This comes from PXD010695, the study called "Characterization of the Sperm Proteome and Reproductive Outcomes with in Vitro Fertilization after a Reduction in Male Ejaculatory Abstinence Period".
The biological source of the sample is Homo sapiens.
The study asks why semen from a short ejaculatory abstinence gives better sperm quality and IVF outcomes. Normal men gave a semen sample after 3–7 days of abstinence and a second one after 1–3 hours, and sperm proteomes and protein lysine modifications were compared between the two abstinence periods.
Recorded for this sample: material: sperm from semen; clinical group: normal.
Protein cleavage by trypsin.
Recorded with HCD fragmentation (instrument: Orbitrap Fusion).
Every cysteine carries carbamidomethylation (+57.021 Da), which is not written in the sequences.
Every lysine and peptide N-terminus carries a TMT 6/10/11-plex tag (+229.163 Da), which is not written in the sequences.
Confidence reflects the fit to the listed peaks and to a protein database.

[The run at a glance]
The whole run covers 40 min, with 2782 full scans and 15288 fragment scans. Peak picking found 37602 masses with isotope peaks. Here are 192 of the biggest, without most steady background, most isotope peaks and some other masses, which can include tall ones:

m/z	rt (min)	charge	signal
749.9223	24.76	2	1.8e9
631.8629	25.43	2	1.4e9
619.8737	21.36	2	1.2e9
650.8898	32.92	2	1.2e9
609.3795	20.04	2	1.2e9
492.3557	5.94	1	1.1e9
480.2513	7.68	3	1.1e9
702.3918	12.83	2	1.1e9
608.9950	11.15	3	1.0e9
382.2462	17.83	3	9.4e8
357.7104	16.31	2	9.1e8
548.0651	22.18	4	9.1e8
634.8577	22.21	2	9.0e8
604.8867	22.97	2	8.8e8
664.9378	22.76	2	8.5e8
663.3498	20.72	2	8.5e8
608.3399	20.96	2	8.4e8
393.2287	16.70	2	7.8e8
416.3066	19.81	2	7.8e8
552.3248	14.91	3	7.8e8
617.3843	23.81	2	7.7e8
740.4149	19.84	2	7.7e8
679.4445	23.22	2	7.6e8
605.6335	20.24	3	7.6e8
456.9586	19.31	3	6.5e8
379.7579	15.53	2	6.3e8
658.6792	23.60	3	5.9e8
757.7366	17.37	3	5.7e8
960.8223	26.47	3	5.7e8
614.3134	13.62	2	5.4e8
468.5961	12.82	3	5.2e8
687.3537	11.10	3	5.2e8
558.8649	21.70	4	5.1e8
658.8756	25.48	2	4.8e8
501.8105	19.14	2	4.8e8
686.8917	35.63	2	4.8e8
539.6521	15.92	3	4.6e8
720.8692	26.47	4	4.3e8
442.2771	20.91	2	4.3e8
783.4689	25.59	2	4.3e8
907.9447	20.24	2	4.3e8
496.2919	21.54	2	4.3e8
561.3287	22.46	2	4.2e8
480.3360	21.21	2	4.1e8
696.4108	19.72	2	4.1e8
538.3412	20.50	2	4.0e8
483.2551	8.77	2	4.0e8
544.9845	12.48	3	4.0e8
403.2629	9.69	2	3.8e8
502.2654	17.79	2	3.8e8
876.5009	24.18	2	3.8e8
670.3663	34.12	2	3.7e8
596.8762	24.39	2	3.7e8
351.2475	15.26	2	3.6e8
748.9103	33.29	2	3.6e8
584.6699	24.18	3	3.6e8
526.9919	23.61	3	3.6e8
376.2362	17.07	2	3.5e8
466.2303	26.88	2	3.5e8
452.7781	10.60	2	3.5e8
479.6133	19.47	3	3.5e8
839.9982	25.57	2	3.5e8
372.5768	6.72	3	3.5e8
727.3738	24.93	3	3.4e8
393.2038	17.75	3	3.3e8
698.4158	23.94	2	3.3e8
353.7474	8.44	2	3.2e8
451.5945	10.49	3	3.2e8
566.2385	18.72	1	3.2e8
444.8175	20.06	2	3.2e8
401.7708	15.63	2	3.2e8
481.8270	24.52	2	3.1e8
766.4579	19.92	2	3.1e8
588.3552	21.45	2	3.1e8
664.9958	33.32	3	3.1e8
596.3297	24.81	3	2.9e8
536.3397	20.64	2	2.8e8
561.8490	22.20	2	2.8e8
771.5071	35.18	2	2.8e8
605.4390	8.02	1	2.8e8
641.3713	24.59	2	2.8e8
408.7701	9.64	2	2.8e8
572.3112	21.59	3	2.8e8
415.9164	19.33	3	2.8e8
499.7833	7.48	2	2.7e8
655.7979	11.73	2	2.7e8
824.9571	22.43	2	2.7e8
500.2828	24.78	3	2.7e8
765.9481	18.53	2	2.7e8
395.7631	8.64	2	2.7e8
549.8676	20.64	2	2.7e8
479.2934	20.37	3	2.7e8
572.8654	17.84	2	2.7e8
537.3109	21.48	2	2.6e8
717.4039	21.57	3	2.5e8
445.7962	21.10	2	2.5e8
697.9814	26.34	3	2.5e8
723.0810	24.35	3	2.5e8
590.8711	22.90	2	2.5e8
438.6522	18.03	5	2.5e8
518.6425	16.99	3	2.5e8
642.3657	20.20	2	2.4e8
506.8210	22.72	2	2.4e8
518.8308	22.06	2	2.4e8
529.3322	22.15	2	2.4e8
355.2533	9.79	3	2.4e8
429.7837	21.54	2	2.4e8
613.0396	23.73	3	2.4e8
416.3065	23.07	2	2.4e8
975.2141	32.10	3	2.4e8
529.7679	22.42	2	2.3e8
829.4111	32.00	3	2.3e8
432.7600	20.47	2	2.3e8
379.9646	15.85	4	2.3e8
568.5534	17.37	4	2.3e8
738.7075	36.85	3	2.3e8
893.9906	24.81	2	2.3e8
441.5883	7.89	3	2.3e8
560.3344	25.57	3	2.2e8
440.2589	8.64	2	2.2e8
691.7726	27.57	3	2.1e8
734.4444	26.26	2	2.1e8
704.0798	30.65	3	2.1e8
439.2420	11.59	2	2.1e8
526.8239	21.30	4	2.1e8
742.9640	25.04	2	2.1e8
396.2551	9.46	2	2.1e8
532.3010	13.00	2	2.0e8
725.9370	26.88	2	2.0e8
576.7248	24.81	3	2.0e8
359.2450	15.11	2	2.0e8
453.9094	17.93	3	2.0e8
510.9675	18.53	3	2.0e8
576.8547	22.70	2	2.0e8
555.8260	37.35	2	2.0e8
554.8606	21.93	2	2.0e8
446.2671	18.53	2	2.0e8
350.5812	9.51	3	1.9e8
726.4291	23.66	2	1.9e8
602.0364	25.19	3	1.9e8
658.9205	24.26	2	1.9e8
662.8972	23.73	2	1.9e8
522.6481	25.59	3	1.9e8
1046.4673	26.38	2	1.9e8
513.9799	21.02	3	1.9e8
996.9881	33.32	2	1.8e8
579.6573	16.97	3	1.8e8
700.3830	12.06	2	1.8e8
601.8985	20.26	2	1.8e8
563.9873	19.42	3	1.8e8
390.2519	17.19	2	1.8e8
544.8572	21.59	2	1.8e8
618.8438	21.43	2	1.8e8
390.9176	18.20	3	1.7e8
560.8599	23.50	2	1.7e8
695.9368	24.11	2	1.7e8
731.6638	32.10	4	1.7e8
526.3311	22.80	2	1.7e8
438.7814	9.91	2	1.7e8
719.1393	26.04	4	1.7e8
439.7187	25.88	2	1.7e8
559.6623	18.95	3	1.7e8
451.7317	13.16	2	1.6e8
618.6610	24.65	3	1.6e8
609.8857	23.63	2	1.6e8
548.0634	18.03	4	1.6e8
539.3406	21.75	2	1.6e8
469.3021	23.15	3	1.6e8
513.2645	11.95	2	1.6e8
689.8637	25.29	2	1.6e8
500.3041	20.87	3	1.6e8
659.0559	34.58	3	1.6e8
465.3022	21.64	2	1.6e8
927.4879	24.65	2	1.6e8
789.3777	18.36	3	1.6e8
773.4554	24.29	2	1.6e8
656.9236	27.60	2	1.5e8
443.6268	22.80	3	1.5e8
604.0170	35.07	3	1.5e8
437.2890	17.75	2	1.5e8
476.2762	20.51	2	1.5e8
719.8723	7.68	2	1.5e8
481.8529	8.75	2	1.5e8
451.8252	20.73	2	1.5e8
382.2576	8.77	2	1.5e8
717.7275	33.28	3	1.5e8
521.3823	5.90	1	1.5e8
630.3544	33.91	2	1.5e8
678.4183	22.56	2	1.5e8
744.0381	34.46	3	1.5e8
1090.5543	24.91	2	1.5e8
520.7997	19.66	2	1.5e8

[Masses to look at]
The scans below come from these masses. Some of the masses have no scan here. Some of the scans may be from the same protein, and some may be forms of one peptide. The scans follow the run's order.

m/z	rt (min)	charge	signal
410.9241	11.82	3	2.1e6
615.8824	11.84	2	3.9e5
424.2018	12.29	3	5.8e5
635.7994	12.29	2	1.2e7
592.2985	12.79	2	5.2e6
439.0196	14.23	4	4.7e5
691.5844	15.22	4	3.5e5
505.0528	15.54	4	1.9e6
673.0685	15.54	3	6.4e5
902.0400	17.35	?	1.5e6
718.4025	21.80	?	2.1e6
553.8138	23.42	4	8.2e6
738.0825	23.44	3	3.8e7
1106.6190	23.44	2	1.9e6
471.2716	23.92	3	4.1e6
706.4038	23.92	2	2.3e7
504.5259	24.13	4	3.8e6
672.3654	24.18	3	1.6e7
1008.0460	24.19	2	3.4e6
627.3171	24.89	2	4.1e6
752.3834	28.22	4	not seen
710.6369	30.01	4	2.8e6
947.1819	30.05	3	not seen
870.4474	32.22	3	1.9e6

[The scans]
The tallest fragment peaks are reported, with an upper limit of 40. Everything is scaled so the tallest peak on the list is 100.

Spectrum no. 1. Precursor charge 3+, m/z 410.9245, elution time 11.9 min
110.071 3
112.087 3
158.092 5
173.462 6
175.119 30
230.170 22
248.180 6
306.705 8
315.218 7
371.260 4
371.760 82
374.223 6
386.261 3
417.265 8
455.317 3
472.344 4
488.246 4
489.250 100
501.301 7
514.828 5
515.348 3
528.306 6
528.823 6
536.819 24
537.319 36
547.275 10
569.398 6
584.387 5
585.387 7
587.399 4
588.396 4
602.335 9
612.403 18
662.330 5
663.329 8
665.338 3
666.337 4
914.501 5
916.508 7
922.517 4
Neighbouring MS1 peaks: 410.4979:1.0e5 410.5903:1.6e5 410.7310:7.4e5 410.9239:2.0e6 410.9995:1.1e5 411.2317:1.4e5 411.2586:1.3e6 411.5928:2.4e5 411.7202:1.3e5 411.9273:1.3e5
Ion assignments: Imm-R-NH3 112.087, y1-NH3+ 158.092, y1+ 175.119, tag ion 230.170, y3-NH3++ 306.705, y3++ 315.218, y4++ 371.760, b2+ 374.223, int(PK) 455.317, b3+ 489.250, y2-NH3+ 515.348, b6++ 528.823, b4+ 602.335, y3-NH3+ 612.403
First choice: SGDIPKR
Match confidence: fairly high, 90%
Protein: Solute carrier family 15 member 2 (SLC15A2, Q16348)

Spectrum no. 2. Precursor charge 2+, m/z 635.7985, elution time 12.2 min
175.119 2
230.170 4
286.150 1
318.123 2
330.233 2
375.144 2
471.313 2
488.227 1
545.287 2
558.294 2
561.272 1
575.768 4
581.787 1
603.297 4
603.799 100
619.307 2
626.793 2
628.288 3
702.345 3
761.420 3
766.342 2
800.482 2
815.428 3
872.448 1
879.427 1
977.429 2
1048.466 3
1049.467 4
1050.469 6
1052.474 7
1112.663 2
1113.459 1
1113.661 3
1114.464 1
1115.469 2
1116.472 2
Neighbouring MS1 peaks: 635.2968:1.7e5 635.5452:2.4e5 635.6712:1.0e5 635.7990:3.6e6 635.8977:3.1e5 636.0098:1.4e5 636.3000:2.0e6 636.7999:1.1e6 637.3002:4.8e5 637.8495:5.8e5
Ion assignments: y1+ 175.119, tag ion 230.170, y2-NH3+ 318.123, y3-NH3+ 375.144, y4-NH3+ 488.227, prec-CH4SO++ 603.799, b4+ 619.307, prec-H2O++ 626.793, b5-CH4SO+ 702.345, b5+ 766.342, b6-CH4SO+ 815.428, b7-CH4SO+ 872.448, b6+ 879.427
First choice: GCTAM(ox)IGCR
Match confidence: fairly high, 90%
Protein: Testis-expressed protein 101 (TEX101, Q9BY14)

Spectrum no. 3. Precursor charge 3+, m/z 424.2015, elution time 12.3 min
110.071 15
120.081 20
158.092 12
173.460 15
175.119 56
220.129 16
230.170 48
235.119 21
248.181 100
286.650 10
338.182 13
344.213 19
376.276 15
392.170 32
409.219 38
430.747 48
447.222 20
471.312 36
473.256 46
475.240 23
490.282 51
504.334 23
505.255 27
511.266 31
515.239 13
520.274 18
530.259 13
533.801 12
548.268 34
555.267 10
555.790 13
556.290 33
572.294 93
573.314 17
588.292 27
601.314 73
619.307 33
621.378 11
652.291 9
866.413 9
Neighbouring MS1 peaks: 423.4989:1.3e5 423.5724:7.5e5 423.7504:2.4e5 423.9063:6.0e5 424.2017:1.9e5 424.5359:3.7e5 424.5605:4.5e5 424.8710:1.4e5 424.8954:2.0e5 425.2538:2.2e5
Ion assignments: y1-NH3+ 158.092, y1+ 175.119, tag ion 230.170, y3+ 392.170, b2+ 447.222, y4+ 505.255, a3+ 520.274, b3-H2O+ 530.259, b3+ 548.268, y5-CH4SO+ 588.292, b4+ 619.307, y5+ 652.291
First choice: GCTAM(ox)IGCR
Match confidence: high, 99%
Protein: Testis-expressed protein 101 (TEX101, Q9BY14)

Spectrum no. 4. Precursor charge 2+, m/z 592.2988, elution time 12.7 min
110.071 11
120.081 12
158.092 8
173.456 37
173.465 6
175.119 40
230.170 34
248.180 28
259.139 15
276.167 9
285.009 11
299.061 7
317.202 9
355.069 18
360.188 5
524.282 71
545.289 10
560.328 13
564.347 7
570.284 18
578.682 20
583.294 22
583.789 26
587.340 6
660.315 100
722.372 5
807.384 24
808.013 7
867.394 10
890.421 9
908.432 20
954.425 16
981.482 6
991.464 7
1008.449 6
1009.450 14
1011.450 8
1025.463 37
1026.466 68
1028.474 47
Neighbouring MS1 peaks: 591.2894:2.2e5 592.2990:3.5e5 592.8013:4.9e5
Ion assignments: Imm-F 120.081, y1-NH3+ 158.092, y1+ 175.119, tag ion 230.170, y2-NH3+ 259.139, y2+ 276.167, b1+ 317.202, y3-NH3+ 360.188, y4+ 524.282, b3+ 545.289, prec-H2O++ 583.294, prec-NH3++ 583.789, b4+ 660.315, b5+ 807.384, y7+ 867.394, b6-H2O+ 890.421, b6+ 908.432, b7-H2O+ 991.464
First choice: SNNDFTTR
Match confidence: high, 99%
Protein: Mucin-2 (MUC2, Q02817)

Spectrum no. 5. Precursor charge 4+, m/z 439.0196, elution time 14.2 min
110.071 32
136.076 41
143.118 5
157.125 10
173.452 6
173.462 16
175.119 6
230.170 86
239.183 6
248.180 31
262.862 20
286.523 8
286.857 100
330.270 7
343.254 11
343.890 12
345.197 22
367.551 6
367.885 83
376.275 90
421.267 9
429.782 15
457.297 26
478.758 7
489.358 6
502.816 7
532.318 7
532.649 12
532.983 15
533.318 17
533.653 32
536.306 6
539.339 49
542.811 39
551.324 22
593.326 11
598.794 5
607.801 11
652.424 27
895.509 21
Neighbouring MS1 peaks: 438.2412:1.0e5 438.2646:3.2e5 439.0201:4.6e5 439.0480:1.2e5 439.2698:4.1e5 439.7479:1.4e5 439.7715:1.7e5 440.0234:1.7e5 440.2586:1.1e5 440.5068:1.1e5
Ion assignments: Imm-Y 136.076, tag ion 230.170, b3+++ 286.857, b5+++ 367.885, y1+ 376.275, b3-NH3++ 421.267, b3++ 429.782, y2+ 539.339, b5-NH3++ 542.811, b5++ 551.324, y3+ 652.424, y5+ 895.509
First choice: RKDQDIYK
Match confidence: medium, 65%
Also possible: none of these - very low, 35%
Protein: Cation channel sperm-associated targeting subunit tau (C2CD6, Q53TS8), if the peptide is right

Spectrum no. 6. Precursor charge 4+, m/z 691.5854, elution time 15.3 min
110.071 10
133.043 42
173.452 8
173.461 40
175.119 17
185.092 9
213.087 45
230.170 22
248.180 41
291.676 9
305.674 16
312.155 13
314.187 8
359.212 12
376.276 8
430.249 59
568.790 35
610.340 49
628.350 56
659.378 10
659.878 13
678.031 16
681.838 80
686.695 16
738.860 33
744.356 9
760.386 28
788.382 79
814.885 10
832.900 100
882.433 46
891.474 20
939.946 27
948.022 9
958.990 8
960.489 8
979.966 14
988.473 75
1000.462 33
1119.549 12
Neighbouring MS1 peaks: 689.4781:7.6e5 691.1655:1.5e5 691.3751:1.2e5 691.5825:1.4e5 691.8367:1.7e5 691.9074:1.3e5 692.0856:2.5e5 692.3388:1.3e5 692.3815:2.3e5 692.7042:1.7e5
Ion assignments: Imm-H 110.071, Imm-C(cam) 133.043, y1+ 175.119, int(PD-CO) 185.092, int(PD) 213.087, tag ion 230.170, int(PDV) 312.155, b1+ 359.212, b2+ 430.249, y9++ 568.790, b4-H2O+ 610.340, b4+ 628.350, y11++ 681.838, y12++ 738.860, a5+ 760.386, b5+ 788.382, y14++ 832.900, y15++ 882.433, y16++ 939.946, y17-NH3++ 979.966, y17++ 988.473, b7+ 1000.462, y9-NH3+ 1119.549
First choice: EAPTCPDVSTNPEPCSLNPHRR
Match confidence: high, 99%
Protein: Mucin-2 (MUC2, Q02817)

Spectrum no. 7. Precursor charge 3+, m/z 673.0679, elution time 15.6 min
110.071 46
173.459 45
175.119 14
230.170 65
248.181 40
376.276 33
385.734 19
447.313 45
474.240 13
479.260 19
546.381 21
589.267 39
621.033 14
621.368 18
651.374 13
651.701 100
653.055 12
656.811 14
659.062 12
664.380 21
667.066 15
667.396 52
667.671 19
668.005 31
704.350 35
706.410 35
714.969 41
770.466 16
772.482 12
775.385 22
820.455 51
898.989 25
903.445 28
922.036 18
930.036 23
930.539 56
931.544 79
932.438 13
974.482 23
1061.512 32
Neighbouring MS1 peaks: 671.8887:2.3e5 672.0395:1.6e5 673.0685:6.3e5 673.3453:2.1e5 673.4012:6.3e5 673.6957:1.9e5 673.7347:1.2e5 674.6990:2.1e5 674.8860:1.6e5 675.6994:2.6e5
Ion assignments: y1+ 175.119, tag ion 230.170, b2+ 474.240, b3+ 589.267, prec-H2O+++ 667.066, prec-NH3+++ 667.396, y8++ 714.969, y9++ 772.482, b10++ 922.036
First choice: EDDKPETVIKR
Match confidence: fairly high, 90%
Protein: GTP:AMP phosphotransferase AK3, mitochondrial (AK3, Q9UIJ7)

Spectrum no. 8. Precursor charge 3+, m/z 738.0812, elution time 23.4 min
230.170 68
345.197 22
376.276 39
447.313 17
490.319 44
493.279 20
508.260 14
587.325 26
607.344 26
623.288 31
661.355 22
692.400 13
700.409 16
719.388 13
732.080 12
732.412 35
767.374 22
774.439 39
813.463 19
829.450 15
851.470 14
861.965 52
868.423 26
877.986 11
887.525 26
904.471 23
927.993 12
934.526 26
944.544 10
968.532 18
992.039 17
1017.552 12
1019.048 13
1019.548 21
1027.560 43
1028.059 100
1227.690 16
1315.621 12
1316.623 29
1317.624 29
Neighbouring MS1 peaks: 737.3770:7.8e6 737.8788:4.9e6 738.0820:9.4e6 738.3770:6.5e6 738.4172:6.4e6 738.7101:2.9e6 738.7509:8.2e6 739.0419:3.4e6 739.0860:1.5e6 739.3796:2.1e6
Ion assignments: tag ion 230.170, b1+ 345.197, y1+ 376.276, y2+ 490.319, b6++ 493.279, b3+ 587.325, y10++ 692.400, b4+ 700.409, y4+ 719.388, prec-H2O+++ 732.080, prec-NH3+++ 732.412, y12++ 813.463, b5+ 829.450, b13++ 861.965, y13++ 877.986, y6+ 904.471, y14++ 934.526, b6-NH3+ 968.532, y7+ 1017.552, y9+ 1227.690
First choice: DLEIERPILGQNDNK
Match confidence: high, 99%
Protein: Protein NDRG3 (NDRG3, Q9UGV2)
Probably co-isolated: GCITIIGGGDTATCCAK/3 at m/z 738.38, with y2+ 447.313, y3+ 607.344, b4+ 661.355, y4+ 767.374, b5+ 774.439, y5+ 868.423, b6+ 887.525, b7+ 944.544

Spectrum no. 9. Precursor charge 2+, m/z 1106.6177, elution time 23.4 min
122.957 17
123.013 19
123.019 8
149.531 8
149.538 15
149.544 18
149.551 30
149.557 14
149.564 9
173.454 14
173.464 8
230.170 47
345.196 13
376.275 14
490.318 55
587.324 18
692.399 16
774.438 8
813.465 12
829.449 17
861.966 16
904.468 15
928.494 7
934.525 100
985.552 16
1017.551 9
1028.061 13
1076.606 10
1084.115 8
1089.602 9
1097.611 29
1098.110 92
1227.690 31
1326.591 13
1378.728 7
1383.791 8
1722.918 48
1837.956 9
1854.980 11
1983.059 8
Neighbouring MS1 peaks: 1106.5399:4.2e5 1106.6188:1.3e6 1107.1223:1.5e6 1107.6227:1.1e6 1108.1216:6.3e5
The same neutral mass as scan 8, in a different charge state and at about the same time. The peaks in common include that scan's y1+, y2+, y6+, y7+, y9+, y10++, y12++ and y14++.
Ion assignments: tag ion 230.170, b1+ 345.196, y1+ 376.275, y2+ 490.318, b3+ 587.324, y10++ 692.399, y12++ 813.465, b5+ 829.449, b13++ 861.966, y6+ 904.468, y14++ 934.525, b6+ 985.552, y7+ 1017.551, prec-H2O++ 1097.611, prec-NH3++ 1098.110, y9+ 1227.690, y10+ 1383.791, b13+ 1722.918
First choice: DLEIERPILGQNDNK
Match confidence: high, 99%
Protein: Protein NDRG3 (NDRG3, Q9UGV2)

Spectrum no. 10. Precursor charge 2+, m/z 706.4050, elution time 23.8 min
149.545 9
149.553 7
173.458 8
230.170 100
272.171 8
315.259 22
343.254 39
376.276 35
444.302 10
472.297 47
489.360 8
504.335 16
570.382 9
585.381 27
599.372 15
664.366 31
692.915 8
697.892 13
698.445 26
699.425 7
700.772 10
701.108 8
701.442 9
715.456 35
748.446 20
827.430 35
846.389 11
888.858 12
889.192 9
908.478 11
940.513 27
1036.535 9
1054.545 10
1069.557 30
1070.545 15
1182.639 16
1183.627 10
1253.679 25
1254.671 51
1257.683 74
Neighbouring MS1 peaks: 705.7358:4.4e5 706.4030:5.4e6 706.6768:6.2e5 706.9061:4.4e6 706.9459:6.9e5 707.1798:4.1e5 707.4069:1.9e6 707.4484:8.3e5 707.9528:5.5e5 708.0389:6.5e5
Ion assignments: tag ion 230.170, a1+ 315.259, b1+ 343.254, y1+ 376.276, a2+ 444.302, b2+ 472.297, y2+ 504.335, b3+ 585.381, y3+ 664.366, prec-NH3++ 697.892, b4+ 748.446, y4+ 827.430, b5+ 908.478, y5+ 940.513, b6+ 1036.535, y6+ 1069.557
First choice: LELYCQK
Match confidence: high, 99%
Protein: Testis-expressed protein 101 (TEX101, Q9BY14)

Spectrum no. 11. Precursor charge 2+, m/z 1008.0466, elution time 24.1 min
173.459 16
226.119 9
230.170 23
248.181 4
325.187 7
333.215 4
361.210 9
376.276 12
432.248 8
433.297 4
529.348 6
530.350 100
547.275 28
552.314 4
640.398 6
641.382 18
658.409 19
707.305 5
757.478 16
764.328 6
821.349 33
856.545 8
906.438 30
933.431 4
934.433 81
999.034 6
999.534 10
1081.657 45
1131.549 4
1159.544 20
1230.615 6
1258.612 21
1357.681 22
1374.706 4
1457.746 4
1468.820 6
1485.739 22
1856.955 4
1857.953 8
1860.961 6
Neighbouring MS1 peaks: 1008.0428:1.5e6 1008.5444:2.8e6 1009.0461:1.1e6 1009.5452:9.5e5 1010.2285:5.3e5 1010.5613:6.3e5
Ion assignments: int(PQ) 226.119, tag ion 230.170, int(PQV) 325.187, a1+ 333.215, b1+ 361.210, y1+ 376.276, b2+ 432.248, y2+ 433.297, y3+ 530.350, b3+ 547.275, int(PQVVQ) 552.314, y4-H2O+ 640.398, y4-NH3+ 641.382, y4+ 658.409, b4+ 707.305, y5+ 757.478, b5+ 764.328, b6+ 821.349, y6+ 856.545, a7+ 906.438, b7+ 934.433, prec-H2O++ 999.034, prec-NH3++ 999.534, y8+ 1081.657, a9+ 1131.549, b9+ 1159.544, a10+ 1230.615, b10+ 1258.612, b11+ 1357.681, a12+ 1457.746, y12+ 1468.820, b12+ 1485.739
First choice: MADCGGLPQVVQPGK
Match confidence: high, 99%
Protein: Protein NDRG3 (NDRG3, Q9UGV2)

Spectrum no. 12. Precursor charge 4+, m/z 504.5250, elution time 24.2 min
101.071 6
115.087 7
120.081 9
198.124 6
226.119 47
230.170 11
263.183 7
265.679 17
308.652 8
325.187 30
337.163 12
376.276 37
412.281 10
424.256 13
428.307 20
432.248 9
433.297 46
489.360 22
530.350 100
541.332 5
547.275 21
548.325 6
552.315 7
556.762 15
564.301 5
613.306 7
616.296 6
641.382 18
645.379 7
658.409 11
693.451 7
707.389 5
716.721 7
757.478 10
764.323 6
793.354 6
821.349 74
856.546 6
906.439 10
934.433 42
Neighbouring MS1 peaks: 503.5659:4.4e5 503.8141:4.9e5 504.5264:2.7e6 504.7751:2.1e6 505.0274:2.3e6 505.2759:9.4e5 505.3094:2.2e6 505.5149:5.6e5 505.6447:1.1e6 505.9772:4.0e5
Same neutral mass as scan 11, at another charge and at about the same time. Shared peaks include that scan's b6+, b7+, y1+, y2+, y3+, y4+, y5+ and y6+.
Ion assignments: Imm-Q 101.071, int(PQ-CO) 198.124, int(PQ) 226.119, tag ion 230.170, y3++ 265.679, int(PQV) 325.187, y1+ 376.276, int(PQVV) 424.256, b2+ 432.248, y2+ 433.297, y3+ 530.350, y8++ 541.332, b3+ 547.275, int(PQVVQ) 552.315, y4-NH3+ 641.382, y4+ 658.409, y5+ 757.478, b5+ 764.323, a6+ 793.354, b6+ 821.349, y6+ 856.546, a7+ 906.439, b7+ 934.433
First choice: MADCGGLPQVVQPGK
Match confidence: high, 99%
Protein: Protein NDRG3 (NDRG3, Q9UGV2)

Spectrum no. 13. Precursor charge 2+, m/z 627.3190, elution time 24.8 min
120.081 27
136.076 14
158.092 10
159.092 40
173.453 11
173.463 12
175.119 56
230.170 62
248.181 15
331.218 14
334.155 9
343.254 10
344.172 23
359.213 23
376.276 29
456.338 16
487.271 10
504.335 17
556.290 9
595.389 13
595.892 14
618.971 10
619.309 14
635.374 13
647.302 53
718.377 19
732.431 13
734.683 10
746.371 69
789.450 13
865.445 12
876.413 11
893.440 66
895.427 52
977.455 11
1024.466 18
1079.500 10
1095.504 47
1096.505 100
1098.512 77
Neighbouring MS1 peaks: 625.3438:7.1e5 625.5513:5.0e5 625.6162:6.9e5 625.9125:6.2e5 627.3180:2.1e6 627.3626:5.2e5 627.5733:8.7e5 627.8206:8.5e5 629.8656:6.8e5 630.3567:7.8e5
Ion assignments: Imm-F 120.081, y1-NH3+ 158.092, Imm-W 159.092, y1+ 175.119, tag ion 230.170, a1+ 331.218, int(FW) 334.155, y2-NH3+ 344.172, b1+ 359.213, b3+ 487.271, a4+ 619.309, b4+ 647.302, a5+ 718.377, b5+ 746.371, a6+ 865.445, b6+ 893.440, y7+ 895.427
First choice: EGACVFWR
Match confidence: high, 99%
Protein: Mucin-2 (MUC2, Q02817)

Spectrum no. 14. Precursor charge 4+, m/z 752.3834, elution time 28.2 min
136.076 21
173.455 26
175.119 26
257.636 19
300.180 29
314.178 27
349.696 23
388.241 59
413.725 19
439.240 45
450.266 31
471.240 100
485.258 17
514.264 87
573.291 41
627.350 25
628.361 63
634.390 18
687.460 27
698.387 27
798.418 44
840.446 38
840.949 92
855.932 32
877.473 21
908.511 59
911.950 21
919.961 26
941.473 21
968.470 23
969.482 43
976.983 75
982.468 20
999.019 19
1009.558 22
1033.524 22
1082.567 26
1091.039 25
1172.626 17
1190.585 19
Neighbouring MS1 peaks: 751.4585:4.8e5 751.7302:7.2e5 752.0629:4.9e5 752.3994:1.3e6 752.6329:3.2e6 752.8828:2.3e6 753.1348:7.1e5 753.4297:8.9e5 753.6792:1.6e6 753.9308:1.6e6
Ion assignments: Imm-Y 136.076, y1+ 175.119, b2++ 257.636, b3++ 314.178, b4++ 349.696, y3+ 388.241, b5++ 413.725, b2-CH4SO+ 450.266, b6++ 471.240, y4-H2O+ 485.258, b2+ 514.264, b3+ 627.350, b4-CH4SO+ 634.390, b4+ 698.387, y13++ 798.418, y14++ 855.932, b6-CH4SO+ 877.473, y15++ 919.961, b6+ 941.473, y16-NH3++ 968.470, y16++ 976.983, y17++ 1033.524, y18++ 1091.039, y20++ 1190.585
First choice: M(ox)HIAQDINQDNLQLFLNSYN(deam)GRR
Match confidence: low, 60%
Also possible: M(ox)HIAQDINQDNLQLFLN(deam)SYNGRR - very low, 10%; M(ox)HIAQDINQDN(deam)LQLFLNSYNGRR - very low, 10%; none of these - very low, 20%
The doubt is over which residue is modified.
Protein: Protein NDRG3 (NDRG3, Q9UGV2)

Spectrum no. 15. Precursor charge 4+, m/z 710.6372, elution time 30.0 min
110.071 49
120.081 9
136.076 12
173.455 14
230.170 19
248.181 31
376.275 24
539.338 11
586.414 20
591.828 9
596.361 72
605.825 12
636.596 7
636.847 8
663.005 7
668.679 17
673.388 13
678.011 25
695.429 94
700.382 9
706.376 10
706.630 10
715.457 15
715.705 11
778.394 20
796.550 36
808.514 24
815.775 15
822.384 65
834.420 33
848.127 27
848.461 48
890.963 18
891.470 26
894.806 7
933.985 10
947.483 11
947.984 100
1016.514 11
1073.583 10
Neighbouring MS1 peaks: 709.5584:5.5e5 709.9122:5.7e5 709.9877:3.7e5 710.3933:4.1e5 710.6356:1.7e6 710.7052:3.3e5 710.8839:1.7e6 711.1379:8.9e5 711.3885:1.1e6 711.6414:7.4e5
Ion assignments: Imm-H 110.071, Imm-F 120.081, Imm-Y 136.076, tag ion 230.170, y1+ 376.275, y2+ 539.338, y3+ 596.361, y13+++ 673.388, b13+++ 678.011, y4+ 695.429, y10-NH3++ 700.382, prec-NH3++++ 706.376, prec-NH3++++ iso1 706.630, b14+++ 715.705, y5+ 808.514, b5+ 822.384, b10++ 834.420, b11++ 890.963, b11++ iso1 891.470, b12++ 947.984, b13++ 1016.514
First choice: EQGYDPFKEDLNHLVGYK
Match confidence: high, 99%
Protein: Nucleotide triphosphate diphosphatase NUDT15 (NUDT15, Q9NV35)

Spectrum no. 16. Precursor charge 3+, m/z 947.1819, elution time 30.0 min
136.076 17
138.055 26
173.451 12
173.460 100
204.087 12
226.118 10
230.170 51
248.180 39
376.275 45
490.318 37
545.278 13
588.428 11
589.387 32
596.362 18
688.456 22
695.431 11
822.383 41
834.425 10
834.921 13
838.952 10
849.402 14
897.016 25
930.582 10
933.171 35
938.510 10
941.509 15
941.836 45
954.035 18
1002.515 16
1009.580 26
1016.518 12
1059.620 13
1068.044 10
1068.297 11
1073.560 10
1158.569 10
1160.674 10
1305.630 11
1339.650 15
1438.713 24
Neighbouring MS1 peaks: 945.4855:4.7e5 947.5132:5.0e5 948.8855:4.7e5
Same neutral mass as scan 15, at another charge and at about the same time. The peaks in common include scan 15's b5+, b10++, b13++, y1+, y3+ and y4+.
Ion assignments: Imm-Y 136.076, tag ion 230.170, y1+ 376.275, y3+ 596.362, y4+ 695.431, b5+ 822.383, b10++ 834.425, b10++ iso1 834.921, prec-NH3+++ 941.509, prec-NH3+++ iso1 941.836, y13++ 1009.580, b13++ 1016.518, y7+ 1059.620
First choice: EQGYDPFKEDLNHLVGYK
Match confidence: fairly high, 90%
Protein: Nucleotide triphosphate diphosphatase NUDT15 (NUDT15, Q9NV35)

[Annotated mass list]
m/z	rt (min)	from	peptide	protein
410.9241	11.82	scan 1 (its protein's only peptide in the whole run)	SGDIPKR	SLC15A2 (rests on one peptide)
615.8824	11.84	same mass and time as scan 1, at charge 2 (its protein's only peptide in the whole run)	SGDIPKR	SLC15A2 (rests on one peptide)
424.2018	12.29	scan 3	GCTAM(ox)IGCR	TEX101
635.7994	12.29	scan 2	GCTAM(ox)IGCR	TEX101
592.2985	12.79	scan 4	SNNDFTTR	MUC2
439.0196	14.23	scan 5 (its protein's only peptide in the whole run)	RKDQDIYK (uncertain)	C2CD6, if the peptide is right (rests on one peptide)
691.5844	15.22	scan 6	EAPTCPDVSTNPEPCSLNPHRR	MUC2
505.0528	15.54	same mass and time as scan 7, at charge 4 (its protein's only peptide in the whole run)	EDDKPETVIKR	AK3 (rests on one peptide)
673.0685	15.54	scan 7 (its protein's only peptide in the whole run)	EDDKPETVIKR	AK3 (rests on one peptide)
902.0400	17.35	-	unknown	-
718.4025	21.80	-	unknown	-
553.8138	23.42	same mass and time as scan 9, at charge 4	DLEIERPILGQNDNK	NDRG3
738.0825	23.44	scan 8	DLEIERPILGQNDNK	NDRG3
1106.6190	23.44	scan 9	DLEIERPILGQNDNK	NDRG3
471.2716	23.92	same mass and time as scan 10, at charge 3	LELYCQK	TEX101
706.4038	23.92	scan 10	LELYCQK	TEX101
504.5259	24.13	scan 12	MADCGGLPQVVQPGK	NDRG3
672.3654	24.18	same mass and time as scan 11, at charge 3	MADCGGLPQVVQPGK	NDRG3
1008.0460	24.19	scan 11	MADCGGLPQVVQPGK	NDRG3
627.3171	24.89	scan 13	EGACVFWR	MUC2
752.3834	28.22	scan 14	M(ox)HIAQDINQDNLQLFLNSYN(deam)GRR (site uncertain)	NDRG3
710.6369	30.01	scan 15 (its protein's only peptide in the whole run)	EQGYDPFKEDLNHLVGYK	NUDT15 (rests on one peptide)
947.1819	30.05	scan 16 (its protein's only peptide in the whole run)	EQGYDPFKEDLNHLVGYK	NUDT15 (rests on one peptide)
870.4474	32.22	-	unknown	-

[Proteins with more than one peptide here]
- Scans 2, 3 and 10: 2 peptides of Testis-expressed protein 101 (TEX101, Q9BY14). These scans cover residues 24-30 and 184-192 of its 249 residues.
- Scans 4, 6 and 13: 3 peptides of Mucin-2 (MUC2, Q02817). These scans cover residues 999-1006, 1023-1044 and 1105-1112 of its 5289 residues.
- Scans 8, 9, 11, 12 and 14: 3 peptides of Protein NDRG3 (NDRG3, Q9UGV2). These scans cover residues 211-248 and 287-301 of its 375 residues.